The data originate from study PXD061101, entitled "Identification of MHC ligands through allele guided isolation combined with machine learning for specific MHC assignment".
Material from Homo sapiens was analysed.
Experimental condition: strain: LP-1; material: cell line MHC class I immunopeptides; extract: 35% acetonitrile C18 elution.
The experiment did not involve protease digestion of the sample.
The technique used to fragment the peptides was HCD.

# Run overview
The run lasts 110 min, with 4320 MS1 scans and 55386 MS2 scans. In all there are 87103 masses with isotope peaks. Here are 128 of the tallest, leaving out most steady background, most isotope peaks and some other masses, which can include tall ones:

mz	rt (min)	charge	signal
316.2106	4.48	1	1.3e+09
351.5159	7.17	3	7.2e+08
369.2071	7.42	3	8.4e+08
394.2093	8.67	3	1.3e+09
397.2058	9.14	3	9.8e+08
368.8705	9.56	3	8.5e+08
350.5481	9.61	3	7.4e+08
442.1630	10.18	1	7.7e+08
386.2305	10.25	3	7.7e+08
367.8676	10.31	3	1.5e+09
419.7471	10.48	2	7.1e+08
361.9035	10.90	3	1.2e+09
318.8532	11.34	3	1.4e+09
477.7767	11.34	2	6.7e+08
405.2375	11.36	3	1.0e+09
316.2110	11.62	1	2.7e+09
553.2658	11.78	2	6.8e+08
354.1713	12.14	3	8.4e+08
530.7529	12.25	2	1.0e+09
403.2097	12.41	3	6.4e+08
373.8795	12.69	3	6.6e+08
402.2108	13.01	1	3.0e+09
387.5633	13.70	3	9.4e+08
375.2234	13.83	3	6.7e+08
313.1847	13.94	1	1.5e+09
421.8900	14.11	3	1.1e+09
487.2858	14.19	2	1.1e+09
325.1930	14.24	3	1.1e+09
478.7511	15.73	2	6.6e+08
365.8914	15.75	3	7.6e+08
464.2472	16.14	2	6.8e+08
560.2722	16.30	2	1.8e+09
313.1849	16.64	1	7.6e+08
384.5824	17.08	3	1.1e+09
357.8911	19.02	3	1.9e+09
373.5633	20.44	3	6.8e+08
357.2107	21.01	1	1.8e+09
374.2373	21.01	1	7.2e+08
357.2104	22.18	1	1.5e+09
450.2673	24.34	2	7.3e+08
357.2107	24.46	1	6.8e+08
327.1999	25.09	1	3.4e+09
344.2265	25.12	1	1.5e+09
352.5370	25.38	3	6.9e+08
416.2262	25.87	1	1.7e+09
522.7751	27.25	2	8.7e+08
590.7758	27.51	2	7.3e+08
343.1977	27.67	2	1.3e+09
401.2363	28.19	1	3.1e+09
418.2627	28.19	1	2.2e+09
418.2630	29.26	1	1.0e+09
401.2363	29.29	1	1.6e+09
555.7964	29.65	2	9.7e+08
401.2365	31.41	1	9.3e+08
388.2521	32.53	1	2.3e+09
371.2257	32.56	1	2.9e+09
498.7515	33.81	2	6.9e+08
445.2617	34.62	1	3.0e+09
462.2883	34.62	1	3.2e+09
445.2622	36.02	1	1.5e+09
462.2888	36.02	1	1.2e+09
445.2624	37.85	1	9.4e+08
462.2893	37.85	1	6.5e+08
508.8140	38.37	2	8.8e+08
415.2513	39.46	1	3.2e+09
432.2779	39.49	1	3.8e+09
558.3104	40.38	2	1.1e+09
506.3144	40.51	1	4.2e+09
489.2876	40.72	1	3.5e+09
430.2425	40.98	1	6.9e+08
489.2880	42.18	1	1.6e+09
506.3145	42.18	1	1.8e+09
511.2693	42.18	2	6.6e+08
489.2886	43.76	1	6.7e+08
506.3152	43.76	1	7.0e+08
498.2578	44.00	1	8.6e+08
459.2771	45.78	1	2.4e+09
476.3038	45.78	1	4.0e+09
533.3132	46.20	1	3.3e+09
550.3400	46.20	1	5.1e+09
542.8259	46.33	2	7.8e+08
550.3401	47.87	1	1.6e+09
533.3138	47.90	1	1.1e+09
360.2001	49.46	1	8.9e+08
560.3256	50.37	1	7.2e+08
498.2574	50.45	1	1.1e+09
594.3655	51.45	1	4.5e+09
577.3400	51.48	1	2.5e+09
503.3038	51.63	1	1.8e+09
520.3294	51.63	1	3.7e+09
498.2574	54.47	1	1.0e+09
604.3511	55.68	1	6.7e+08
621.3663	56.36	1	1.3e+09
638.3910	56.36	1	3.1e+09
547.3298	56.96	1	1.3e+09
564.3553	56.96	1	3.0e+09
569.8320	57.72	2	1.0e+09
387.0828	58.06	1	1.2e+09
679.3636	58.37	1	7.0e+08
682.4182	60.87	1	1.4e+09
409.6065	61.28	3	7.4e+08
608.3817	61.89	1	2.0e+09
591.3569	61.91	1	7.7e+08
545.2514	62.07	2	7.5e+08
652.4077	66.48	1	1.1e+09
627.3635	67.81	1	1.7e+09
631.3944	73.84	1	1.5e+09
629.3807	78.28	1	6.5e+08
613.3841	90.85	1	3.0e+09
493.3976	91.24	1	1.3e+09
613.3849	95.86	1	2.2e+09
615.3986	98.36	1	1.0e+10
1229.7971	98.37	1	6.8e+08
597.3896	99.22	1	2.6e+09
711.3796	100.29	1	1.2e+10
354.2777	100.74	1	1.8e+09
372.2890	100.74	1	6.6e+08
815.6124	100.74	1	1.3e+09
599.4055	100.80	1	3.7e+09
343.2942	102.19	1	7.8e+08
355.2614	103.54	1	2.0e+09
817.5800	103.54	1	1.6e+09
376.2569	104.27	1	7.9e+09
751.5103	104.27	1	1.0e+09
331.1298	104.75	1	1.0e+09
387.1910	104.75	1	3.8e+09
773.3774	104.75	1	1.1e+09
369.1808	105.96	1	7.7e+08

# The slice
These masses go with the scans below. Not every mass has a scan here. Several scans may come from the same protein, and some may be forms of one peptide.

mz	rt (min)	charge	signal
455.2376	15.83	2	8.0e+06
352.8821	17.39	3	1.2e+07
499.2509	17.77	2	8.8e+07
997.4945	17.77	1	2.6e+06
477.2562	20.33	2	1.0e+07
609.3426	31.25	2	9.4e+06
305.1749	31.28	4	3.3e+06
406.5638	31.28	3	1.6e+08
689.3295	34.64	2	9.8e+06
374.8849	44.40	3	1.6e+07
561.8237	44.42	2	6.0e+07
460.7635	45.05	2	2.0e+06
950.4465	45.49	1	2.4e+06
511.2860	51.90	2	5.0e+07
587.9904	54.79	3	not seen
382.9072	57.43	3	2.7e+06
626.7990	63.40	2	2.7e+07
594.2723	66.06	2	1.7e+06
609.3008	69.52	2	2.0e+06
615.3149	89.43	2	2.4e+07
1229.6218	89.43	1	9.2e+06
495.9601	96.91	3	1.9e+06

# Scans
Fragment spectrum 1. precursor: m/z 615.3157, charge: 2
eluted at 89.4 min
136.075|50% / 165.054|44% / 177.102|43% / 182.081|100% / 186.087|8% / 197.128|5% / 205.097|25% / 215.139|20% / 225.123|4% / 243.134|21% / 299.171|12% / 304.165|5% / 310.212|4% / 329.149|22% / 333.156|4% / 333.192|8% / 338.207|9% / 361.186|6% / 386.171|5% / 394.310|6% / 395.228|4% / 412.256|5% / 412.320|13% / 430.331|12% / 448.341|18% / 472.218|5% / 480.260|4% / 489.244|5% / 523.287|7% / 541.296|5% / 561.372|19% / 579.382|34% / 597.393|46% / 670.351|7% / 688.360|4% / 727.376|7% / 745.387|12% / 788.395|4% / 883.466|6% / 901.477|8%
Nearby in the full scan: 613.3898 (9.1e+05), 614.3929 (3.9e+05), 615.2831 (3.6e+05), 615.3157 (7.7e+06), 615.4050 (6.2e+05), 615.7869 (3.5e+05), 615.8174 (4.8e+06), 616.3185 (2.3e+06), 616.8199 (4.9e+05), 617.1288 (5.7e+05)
Assignments: 182.08 y1 | 329.15 y2 | 386.17 y3 | 243.13 b2 | 541.30 b5 | 688.36 b6 | 745.39 b7 | 901.48 b9 | 225.12 b2-H2O | 338.21 b3-H2O | 395.23 b4-H2O | 523.29 b5-H2O | 670.35 b6-H2O | 727.38 b7-H2O | 883.47 b9-H2O | 215.14 a2 | 177.10 int FG-CO | 186.09 int GQ | 205.10 int FG | 299.17 int IGQ | 304.17 int FGV | 333.16 int GQF | 361.19 int FGVG | 412.26 int LIGQ | 136.08 imm. Y
Peptide: ELIGQFGVGFY
Confidence: 99%
Source protein: Endoplasmin (HSP90B1, P14625)

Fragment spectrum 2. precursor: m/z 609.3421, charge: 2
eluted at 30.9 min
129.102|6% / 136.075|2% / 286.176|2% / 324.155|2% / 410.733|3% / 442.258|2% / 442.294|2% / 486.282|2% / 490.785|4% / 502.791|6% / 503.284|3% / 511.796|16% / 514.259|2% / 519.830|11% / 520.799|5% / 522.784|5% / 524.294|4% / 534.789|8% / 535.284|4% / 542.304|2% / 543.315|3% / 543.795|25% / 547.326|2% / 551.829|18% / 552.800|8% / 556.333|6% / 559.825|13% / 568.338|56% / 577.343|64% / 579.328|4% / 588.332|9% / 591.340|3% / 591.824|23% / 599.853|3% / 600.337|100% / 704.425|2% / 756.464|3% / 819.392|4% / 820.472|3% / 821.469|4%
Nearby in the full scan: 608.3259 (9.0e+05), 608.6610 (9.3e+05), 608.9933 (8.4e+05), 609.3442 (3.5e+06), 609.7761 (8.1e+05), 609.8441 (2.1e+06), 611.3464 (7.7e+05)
Assignments: 704.43 y5 | 551.83 y8++ | 514.26 b4 | 543.80 b8++ | 519.83 y8-CH4SO++ | 543.32 y8-NH3++ | 534.79 b8-H2O++ | 535.28 b8-NH3++ | 577.34 prec-CH4SO++ | 600.34 prec-H2O++
Peptide: DRIERM(ox)LRL
Confidence: 90%
Source protein: Endoplasmin (HSP90B1, P14625)

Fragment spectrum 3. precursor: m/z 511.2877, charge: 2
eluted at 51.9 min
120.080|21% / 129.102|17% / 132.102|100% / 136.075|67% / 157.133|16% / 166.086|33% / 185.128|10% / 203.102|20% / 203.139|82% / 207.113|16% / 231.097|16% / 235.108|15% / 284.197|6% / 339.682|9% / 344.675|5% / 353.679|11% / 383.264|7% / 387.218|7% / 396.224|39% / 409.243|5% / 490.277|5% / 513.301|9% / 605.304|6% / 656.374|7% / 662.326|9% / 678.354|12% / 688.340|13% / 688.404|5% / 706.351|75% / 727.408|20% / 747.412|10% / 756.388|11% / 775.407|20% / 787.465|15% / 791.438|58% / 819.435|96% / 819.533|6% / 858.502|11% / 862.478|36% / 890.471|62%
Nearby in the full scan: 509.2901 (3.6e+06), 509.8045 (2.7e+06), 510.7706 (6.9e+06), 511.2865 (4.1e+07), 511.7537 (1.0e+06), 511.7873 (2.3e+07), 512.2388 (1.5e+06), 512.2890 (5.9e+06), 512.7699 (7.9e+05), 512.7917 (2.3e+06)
Assignments: 132.10 y1 | 203.14 y2 | 688.40 y6 | 787.47 y7 | 858.50 y8 | 235.11 b2 | 490.28 b4 | 605.30 b5 | 706.35 b6 | 353.68 b6++ | 819.44 b7 | 890.47 b8 | 185.13 y2-H2O | 688.34 b6-H2O | 344.68 b6-H2O++ | 207.11 a2 | 678.35 a6 | 791.44 a7 | 862.48 a8 | 136.08 imm. Y
Peptide: YAVRDTIAL
Confidence: 99%
Source protein: Phospholipid-transporting ATPase IG (ATP11C, Q8NB49)

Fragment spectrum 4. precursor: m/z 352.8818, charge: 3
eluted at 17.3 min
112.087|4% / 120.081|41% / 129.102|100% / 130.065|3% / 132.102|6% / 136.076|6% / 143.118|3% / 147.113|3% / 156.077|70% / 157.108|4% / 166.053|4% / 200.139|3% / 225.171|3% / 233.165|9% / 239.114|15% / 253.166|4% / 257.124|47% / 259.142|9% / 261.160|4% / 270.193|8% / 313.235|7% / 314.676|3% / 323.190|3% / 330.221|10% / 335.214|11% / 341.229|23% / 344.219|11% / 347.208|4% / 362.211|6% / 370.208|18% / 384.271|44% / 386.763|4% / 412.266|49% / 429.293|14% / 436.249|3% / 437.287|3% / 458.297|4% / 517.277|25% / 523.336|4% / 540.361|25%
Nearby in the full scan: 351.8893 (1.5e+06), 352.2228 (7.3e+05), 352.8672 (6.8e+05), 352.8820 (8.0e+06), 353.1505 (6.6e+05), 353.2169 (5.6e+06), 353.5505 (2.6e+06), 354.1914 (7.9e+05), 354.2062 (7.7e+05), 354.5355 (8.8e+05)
Assignments: 156.08 y1 | 257.12 y2 | 370.21 y3 | 517.28 y4 | 259.14 y4++ | 323.19 y5++ | 270.19 b2 | 341.23 b3 | 412.27 b4 | 540.36 b5 | 344.22 b6++ | 239.11 y2-H2O | 314.68 y5-NH3++ | 253.17 b2-NH3 | 523.34 b5-NH3 | 335.21 b6-H2O++ | 313.24 a3 | 384.27 a4 | 347.21 prec-NH3+++ | 200.14 int AK | 233.17 int FI-CO | 261.16 int FI | 112.09 imm. R-NH3 | 120.08 imm. F
Peptide: RIAAKFITH
Confidence: 99%
Source protein: F-actin-capping protein subunit alpha-1 (CAPZA1, P52907)

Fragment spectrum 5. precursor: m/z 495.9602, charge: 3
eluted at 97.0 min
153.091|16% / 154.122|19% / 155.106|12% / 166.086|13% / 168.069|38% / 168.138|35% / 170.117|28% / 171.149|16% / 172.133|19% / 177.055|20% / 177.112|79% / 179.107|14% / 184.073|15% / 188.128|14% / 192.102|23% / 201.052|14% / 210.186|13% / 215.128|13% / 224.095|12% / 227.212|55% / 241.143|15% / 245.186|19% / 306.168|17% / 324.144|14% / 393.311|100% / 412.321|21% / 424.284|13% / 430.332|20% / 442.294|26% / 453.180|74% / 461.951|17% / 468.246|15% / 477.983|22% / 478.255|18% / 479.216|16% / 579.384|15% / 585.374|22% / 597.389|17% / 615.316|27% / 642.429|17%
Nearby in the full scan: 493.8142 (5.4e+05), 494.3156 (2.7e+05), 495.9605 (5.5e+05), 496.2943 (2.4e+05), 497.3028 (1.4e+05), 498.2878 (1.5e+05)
Assignments: none made
Peptide: no reliable match

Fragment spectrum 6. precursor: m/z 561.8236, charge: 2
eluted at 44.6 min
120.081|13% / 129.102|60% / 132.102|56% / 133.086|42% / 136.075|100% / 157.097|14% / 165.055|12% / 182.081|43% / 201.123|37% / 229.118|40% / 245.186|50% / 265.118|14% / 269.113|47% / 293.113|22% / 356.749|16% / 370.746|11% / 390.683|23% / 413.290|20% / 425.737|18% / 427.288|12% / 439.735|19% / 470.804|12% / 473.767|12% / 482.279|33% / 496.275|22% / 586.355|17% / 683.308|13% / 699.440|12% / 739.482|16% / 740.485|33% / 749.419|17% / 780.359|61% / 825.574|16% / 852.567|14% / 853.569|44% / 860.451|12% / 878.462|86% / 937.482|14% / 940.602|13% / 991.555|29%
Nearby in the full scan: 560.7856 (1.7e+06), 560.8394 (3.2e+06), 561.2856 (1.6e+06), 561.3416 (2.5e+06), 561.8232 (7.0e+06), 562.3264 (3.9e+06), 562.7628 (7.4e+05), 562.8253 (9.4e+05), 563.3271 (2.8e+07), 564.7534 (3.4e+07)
Assignments: 132.10 y1 | 245.19 y2 | 586.36 b5 | 749.42 b6 | 878.46 b7 | 439.74 b7++ | 991.56 b8 | 496.28 b8++ | 860.45 b7-H2O | 136.08 imm. Y
Peptide: KTKEVYELL
Confidence: 98%
Source protein: Bifunctional phosphoribosylaminoimidazole carboxylase/phosphoribosylaminoimidazole succinocarboxamide synthetase (PAICS, P22234)

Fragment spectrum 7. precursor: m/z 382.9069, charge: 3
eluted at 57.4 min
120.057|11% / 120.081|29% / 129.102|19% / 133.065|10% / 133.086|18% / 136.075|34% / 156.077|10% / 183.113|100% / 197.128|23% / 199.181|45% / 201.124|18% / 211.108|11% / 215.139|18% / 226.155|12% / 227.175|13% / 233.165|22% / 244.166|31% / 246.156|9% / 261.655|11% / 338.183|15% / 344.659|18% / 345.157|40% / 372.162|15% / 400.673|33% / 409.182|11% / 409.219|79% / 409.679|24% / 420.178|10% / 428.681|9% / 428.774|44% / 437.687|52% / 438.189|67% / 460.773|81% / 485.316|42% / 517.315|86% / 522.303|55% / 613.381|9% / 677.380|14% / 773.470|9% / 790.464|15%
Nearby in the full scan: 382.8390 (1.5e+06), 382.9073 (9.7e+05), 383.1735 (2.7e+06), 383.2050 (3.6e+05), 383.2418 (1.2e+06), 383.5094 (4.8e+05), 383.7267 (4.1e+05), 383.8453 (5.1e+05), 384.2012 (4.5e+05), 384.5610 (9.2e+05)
Assignments: 244.17 y2 | 773.47 y6 | 460.77 y7++ | 517.32 y8++ | 227.18 b2 | 129.10 y1-H2O | 226.16 y2-H2O | 428.77 y7-CH4SO++ | 485.32 y8-CH4SO++ | 199.18 a2 | 120.08 imm. F
Peptide: ILFIRIM(ox)PK
Confidence: 99%
Source protein: Vesicle transport protein USE1 (USE1, Q9NZ43)

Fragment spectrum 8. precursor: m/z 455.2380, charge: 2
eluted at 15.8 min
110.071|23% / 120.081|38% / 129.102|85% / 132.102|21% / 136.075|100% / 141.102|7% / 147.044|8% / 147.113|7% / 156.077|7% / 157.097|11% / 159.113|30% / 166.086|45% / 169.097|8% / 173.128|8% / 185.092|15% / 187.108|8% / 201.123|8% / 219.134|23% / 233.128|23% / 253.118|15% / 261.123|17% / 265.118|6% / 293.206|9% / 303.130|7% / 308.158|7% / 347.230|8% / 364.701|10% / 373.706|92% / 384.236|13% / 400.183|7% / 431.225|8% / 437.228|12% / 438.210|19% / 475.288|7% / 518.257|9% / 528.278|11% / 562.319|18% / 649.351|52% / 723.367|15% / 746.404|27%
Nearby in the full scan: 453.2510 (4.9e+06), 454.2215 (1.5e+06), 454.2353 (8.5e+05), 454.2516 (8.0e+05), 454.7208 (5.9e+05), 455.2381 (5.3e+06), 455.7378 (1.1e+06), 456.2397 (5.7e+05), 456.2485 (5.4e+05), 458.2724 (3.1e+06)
Assignments: 132.10 y1 | 219.13 y2 | 347.23 y3 | 475.29 y5 | 562.32 y6 | 649.35 y7 | 746.40 y8 | 373.71 y8++ | 261.12 b2 | 201.12 y2-H2O | 364.70 y8-H2O++ | 233.13 a2 | 157.10 int PS-CO | 185.09 int PS | 303.13 int SSGA | 400.18 int PSSGA | 528.28 int PSSGAK | 136.08 imm. Y
Peptide: YPSSGAKSL
Confidence: 99%
Source protein: Zinc finger protein Rlf (RLF, Q13129)

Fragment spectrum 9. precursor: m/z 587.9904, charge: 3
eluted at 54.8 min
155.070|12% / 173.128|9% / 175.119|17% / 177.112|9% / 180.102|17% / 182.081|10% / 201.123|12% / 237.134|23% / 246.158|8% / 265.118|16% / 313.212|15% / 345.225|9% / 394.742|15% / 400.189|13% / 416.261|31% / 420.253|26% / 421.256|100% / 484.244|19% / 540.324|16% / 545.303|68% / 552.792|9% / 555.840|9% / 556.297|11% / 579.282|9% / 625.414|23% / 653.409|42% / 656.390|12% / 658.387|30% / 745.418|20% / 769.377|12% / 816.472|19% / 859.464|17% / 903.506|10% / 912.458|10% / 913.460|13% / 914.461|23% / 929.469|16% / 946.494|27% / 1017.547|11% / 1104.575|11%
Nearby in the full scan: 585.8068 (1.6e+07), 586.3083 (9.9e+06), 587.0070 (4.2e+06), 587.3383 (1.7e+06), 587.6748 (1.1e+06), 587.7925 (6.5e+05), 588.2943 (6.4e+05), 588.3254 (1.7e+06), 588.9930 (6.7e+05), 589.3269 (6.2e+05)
Assignments: 175.12 y1 | 246.16 y2 | 345.23 y3 | 416.26 y4 | 545.30 y5 | 658.39 y6 | 745.42 y7 | 859.46 y8 | 946.49 y9 | 540.32 b5 | 653.41 b6 | 816.47 b7 | 903.51 b8 | 1017.55 b9 | 1104.58 b10 | 552.79 b10++ | 929.47 y9-NH3 | 625.41 a6 | 173.13 int SL-CO | 201.12 int SL
Peptide: VGRINIYSNSLEAVAR
Confidence: 99%
Source protein: Phospholipid-transporting ATPase IG (ATP11C, Q8NB49)

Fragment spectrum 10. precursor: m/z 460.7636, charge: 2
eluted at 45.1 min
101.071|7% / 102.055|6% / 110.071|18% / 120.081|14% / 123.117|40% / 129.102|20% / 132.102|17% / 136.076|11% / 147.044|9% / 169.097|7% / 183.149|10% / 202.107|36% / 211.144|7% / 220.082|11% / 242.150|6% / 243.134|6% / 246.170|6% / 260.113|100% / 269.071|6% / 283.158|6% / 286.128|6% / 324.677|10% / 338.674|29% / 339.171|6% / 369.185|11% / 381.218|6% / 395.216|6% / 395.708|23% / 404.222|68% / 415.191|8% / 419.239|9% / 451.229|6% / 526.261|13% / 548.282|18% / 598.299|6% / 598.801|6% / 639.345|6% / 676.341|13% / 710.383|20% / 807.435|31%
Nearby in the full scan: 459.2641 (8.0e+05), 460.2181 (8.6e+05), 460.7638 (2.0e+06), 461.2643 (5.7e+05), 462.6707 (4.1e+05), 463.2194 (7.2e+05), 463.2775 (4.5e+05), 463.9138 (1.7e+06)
Assignments: 132.10 y1 | 526.26 y4 | 639.35 y5 | 710.38 y6 | 807.44 y7 | 404.22 y7++ | 211.14 b2 | 395.22 b7++ | 242.15 y2-H2O | 243.13 y2-NH3 | 395.71 y7-NH3++ | 183.15 a2 | 419.24 int PAIH | 451.23 int AIHE | 548.28 int PAIHE | 676.34 int PAIHEQ | 101.07 imm. Q | 102.06 imm. E | 110.07 imm. H
Peptide: LPAIHEQL
Confidence: 99%
Source protein: Laminin subunit alpha-5 (LAMA5, O15230)

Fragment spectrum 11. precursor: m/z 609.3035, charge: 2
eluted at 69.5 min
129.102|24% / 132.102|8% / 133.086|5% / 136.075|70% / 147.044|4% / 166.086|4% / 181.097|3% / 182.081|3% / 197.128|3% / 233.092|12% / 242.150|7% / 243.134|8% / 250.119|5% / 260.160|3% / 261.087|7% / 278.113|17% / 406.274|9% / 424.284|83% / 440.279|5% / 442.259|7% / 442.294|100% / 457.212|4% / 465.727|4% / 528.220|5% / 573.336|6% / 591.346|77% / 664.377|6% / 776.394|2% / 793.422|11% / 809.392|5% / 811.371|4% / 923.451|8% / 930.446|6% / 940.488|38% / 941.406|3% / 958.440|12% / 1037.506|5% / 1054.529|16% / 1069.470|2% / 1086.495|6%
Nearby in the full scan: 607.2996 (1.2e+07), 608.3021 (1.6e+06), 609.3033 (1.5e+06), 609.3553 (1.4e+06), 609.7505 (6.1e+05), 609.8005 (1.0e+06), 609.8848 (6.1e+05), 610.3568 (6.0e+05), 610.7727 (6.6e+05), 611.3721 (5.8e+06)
Assignments: 132.10 y1 | 260.16 y2 | 664.38 y5 | 793.42 y6 | 940.49 y7 | 1054.53 y8 | 278.11 b2 | 811.37 b6 | 958.44 b7 | 1086.50 b8 | 242.15 y2-H2O | 243.13 y2-NH3 | 776.39 y6-NH3 | 1037.51 y8-NH3 | 261.09 b2-NH3 | 941.41 b7-NH3 | 1069.47 b8-NH3 | 250.12 a2 | 930.45 a7 | 136.08 imm. Y
Peptide: YNFERTFQL
Confidence: 99%
Source protein: Laminin subunit alpha-5 (LAMA5, O15230)

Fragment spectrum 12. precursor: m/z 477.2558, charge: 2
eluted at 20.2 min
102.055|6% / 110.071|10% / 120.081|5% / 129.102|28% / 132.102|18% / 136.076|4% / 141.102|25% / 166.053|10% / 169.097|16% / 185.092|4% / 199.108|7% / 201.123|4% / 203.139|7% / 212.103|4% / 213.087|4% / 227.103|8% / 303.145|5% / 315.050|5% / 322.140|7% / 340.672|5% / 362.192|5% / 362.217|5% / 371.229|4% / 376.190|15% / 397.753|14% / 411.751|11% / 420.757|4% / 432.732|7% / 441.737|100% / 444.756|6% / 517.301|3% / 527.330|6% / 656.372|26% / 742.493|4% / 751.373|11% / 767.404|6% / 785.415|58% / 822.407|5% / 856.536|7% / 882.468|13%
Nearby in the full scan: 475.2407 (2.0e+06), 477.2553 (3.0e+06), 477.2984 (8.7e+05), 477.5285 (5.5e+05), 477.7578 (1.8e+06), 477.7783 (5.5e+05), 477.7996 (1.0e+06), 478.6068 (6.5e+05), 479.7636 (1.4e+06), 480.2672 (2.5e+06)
Assignments: 132.10 y1 | 203.14 y2 | 371.23 y4 | 527.33 y5 | 656.37 y6 | 785.42 y7 | 882.47 y8 | 441.74 y8++ | 169.10 b2 | 340.67 b6++ | 751.37 b7 | 376.19 b7++ | 822.41 b8 | 767.40 y7-H2O | 432.73 y8-H2O++ | 141.10 a2 | 199.11 int PE-CO | 227.10 int PE | 102.06 imm. E
Peptide: APEERPAAL
Confidence: 99%
Source protein: Solute carrier family 67 member A1 (SLC67A1, Q96BI1)

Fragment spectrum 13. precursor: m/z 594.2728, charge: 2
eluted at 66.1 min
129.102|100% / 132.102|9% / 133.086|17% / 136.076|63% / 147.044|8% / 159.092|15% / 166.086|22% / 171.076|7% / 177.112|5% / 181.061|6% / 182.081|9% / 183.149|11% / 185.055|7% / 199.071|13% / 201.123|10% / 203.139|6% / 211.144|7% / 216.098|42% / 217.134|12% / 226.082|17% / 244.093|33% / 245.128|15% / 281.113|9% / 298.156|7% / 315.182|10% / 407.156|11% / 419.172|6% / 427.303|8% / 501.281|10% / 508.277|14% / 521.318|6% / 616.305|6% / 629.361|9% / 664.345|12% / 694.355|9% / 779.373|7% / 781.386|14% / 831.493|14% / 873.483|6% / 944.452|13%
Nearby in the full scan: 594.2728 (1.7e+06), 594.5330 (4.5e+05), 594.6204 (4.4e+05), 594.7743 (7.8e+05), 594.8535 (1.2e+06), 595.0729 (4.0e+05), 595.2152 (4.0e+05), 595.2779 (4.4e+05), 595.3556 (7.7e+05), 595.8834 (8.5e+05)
Assignments: 166.09 y1 | 281.11 y2 | 508.28 y4 | 694.36 y5 | 781.39 y6 | 944.45 y7 | 244.09 b2 | 407.16 b3 | 226.08 b2-H2O | 216.10 a2 | 315.18 int WK | 501.28 int SWKV | 136.08 imm. Y | 159.09 imm. W
Peptide: NEYSWKVDF
Confidence: 99%
Source protein: Vesicle transport protein USE1 (USE1, Q9NZ43)

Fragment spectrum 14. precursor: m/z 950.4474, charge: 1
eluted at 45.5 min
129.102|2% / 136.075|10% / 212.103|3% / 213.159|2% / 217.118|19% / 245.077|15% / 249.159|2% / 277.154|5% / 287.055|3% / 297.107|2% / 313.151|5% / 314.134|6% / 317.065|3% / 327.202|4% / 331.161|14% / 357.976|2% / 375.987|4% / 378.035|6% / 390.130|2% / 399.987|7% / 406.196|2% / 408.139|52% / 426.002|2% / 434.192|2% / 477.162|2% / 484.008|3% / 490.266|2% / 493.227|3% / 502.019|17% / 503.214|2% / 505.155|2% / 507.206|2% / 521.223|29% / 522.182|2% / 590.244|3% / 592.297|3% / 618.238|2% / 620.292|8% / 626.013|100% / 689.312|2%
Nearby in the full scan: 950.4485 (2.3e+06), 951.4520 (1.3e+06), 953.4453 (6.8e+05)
Assignments: 217.12 y2 | 331.16 y3 | 245.08 b2 | 408.14 b3 | 521.22 b4 | 620.29 b5 | 313.15 y3-H2O | 503.21 b4-H2O | 493.23 a4 | 592.30 a5 | 212.10 int NP | 213.16 int LV | 249.16 int YL-CO | 277.15 int YL | 327.20 int LVN | 406.20 int EYL | 490.27 int YLVN | 136.08 imm. Y
Peptide: DEYLVNPT
Confidence: 98%
Source protein: Protein zer-1 homolog (ZER1, Q7Z7L7)

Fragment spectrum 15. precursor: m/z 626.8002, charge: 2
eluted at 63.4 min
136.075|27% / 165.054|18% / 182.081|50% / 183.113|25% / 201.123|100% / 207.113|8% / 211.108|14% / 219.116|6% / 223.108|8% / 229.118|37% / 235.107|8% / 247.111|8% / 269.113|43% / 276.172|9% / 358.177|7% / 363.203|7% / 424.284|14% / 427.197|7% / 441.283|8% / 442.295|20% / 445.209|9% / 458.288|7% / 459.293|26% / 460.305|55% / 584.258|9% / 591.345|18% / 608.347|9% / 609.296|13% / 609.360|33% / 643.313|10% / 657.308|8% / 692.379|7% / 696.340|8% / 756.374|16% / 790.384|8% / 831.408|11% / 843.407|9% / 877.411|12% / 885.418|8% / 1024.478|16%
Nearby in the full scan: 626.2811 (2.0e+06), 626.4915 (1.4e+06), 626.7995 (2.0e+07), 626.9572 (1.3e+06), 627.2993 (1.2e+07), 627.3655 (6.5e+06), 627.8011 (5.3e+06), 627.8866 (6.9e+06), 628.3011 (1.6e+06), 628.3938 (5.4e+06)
Assignments: 182.08 y1 | 269.11 y2 | 643.31 y5 | 790.38 y6 | 877.41 y7 | 1024.48 y8 | 229.12 b2 | 885.42 b7 | 211.11 b2-H2O | 358.18 b3-H2O | 445.21 b4-H2O | 201.12 a2 | 207.11 int FS-CO | 219.12 int M(ox)V-CO | 235.11 int FS | 247.11 int M(ox)V | 276.17 int FK | 363.20 int SFK | 136.08 imm. Y
Peptide: EVFSFKM(ox)VSY
Confidence: 99%
Source protein: Intermembrane lipid transfer protein VPS13A (VPS13A, Q96RL7)

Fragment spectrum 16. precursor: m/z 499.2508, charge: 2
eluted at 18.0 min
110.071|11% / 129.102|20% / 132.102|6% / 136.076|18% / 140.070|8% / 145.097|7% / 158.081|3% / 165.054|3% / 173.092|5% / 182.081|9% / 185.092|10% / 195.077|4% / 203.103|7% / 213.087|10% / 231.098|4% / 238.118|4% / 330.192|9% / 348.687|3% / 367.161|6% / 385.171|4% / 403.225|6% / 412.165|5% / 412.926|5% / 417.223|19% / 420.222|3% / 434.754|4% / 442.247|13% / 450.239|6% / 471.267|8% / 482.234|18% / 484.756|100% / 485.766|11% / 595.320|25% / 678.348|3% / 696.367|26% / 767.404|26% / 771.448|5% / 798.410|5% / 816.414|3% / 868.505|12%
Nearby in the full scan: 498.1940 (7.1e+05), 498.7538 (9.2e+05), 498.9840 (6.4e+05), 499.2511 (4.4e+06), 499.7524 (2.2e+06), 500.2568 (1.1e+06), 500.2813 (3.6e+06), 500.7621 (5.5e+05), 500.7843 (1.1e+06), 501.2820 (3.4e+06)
Assignments: 182.08 y1 | 482.23 y4 | 595.32 y5 | 696.37 y6 | 348.69 y6++ | 767.40 y7 | 231.10 b2 | 816.41 b8 | 213.09 b2-H2O | 385.17 b4-H2O | 798.41 b8-H2O | 203.10 a2 | 136.08 imm. Y
Peptide: ETATLRSGY
Confidence: 99%
Source protein: Endoplasmin (HSP90B1, P14625)

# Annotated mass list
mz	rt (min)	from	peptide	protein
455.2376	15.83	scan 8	YPSSGAKSL	RLF
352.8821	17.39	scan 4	RIAAKFITH	CAPZA1
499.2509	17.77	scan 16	ETATLRSGY	HSP90B1
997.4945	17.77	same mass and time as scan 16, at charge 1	ETATLRSGY	HSP90B1
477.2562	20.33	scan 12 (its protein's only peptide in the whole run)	APEERPAAL	SLC67A1 (rests on one peptide)
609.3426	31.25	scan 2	DRIERM(ox)LRL	HSP90B1
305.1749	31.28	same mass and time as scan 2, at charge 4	DRIERM(ox)LRL	HSP90B1
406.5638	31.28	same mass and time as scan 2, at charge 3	DRIERM(ox)LRL	HSP90B1
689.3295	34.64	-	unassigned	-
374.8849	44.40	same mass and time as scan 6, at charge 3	KTKEVYELL	PAICS
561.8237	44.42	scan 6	KTKEVYELL	PAICS
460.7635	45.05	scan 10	LPAIHEQL	LAMA5
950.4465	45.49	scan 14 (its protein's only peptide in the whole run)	DEYLVNPT	ZER1 (rests on one peptide)
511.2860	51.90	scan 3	YAVRDTIAL	ATP11C
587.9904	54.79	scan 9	VGRINIYSNSLEAVAR	ATP11C
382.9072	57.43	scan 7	ILFIRIM(ox)PK	USE1
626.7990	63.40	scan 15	EVFSFKM(ox)VSY	VPS13A
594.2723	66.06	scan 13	NEYSWKVDF	USE1
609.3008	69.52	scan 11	YNFERTFQL	LAMA5
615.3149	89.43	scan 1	ELIGQFGVGFY	HSP90B1
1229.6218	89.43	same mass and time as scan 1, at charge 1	ELIGQFGVGFY	HSP90B1
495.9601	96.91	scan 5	unassigned	-

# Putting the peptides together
- Scans 1, 2 and 16: 3 peptides of Endoplasmin (HSP90B1, P14625). These scans cover residues 190-200, 719-727 and 737-745 of its 803 residues.
- Scans 3 and 9: 2 peptides of Phospholipid-transporting ATPase IG (ATP11C, Q8NB49). These scans cover residues 191-199 and 225-240 of its 1132 residues.
- Scans 7 and 13: 2 peptides of Vesicle transport protein USE1 (USE1, Q9NZ43). These scans cover residues 59-67 and 249-257 of its 259 residues.
- Scans 10 and 11: 2 peptides of Laminin subunit alpha-5 (LAMA5, O15230). These scans cover residues 2185-2192 and 2913-2921 of its 3695 residues.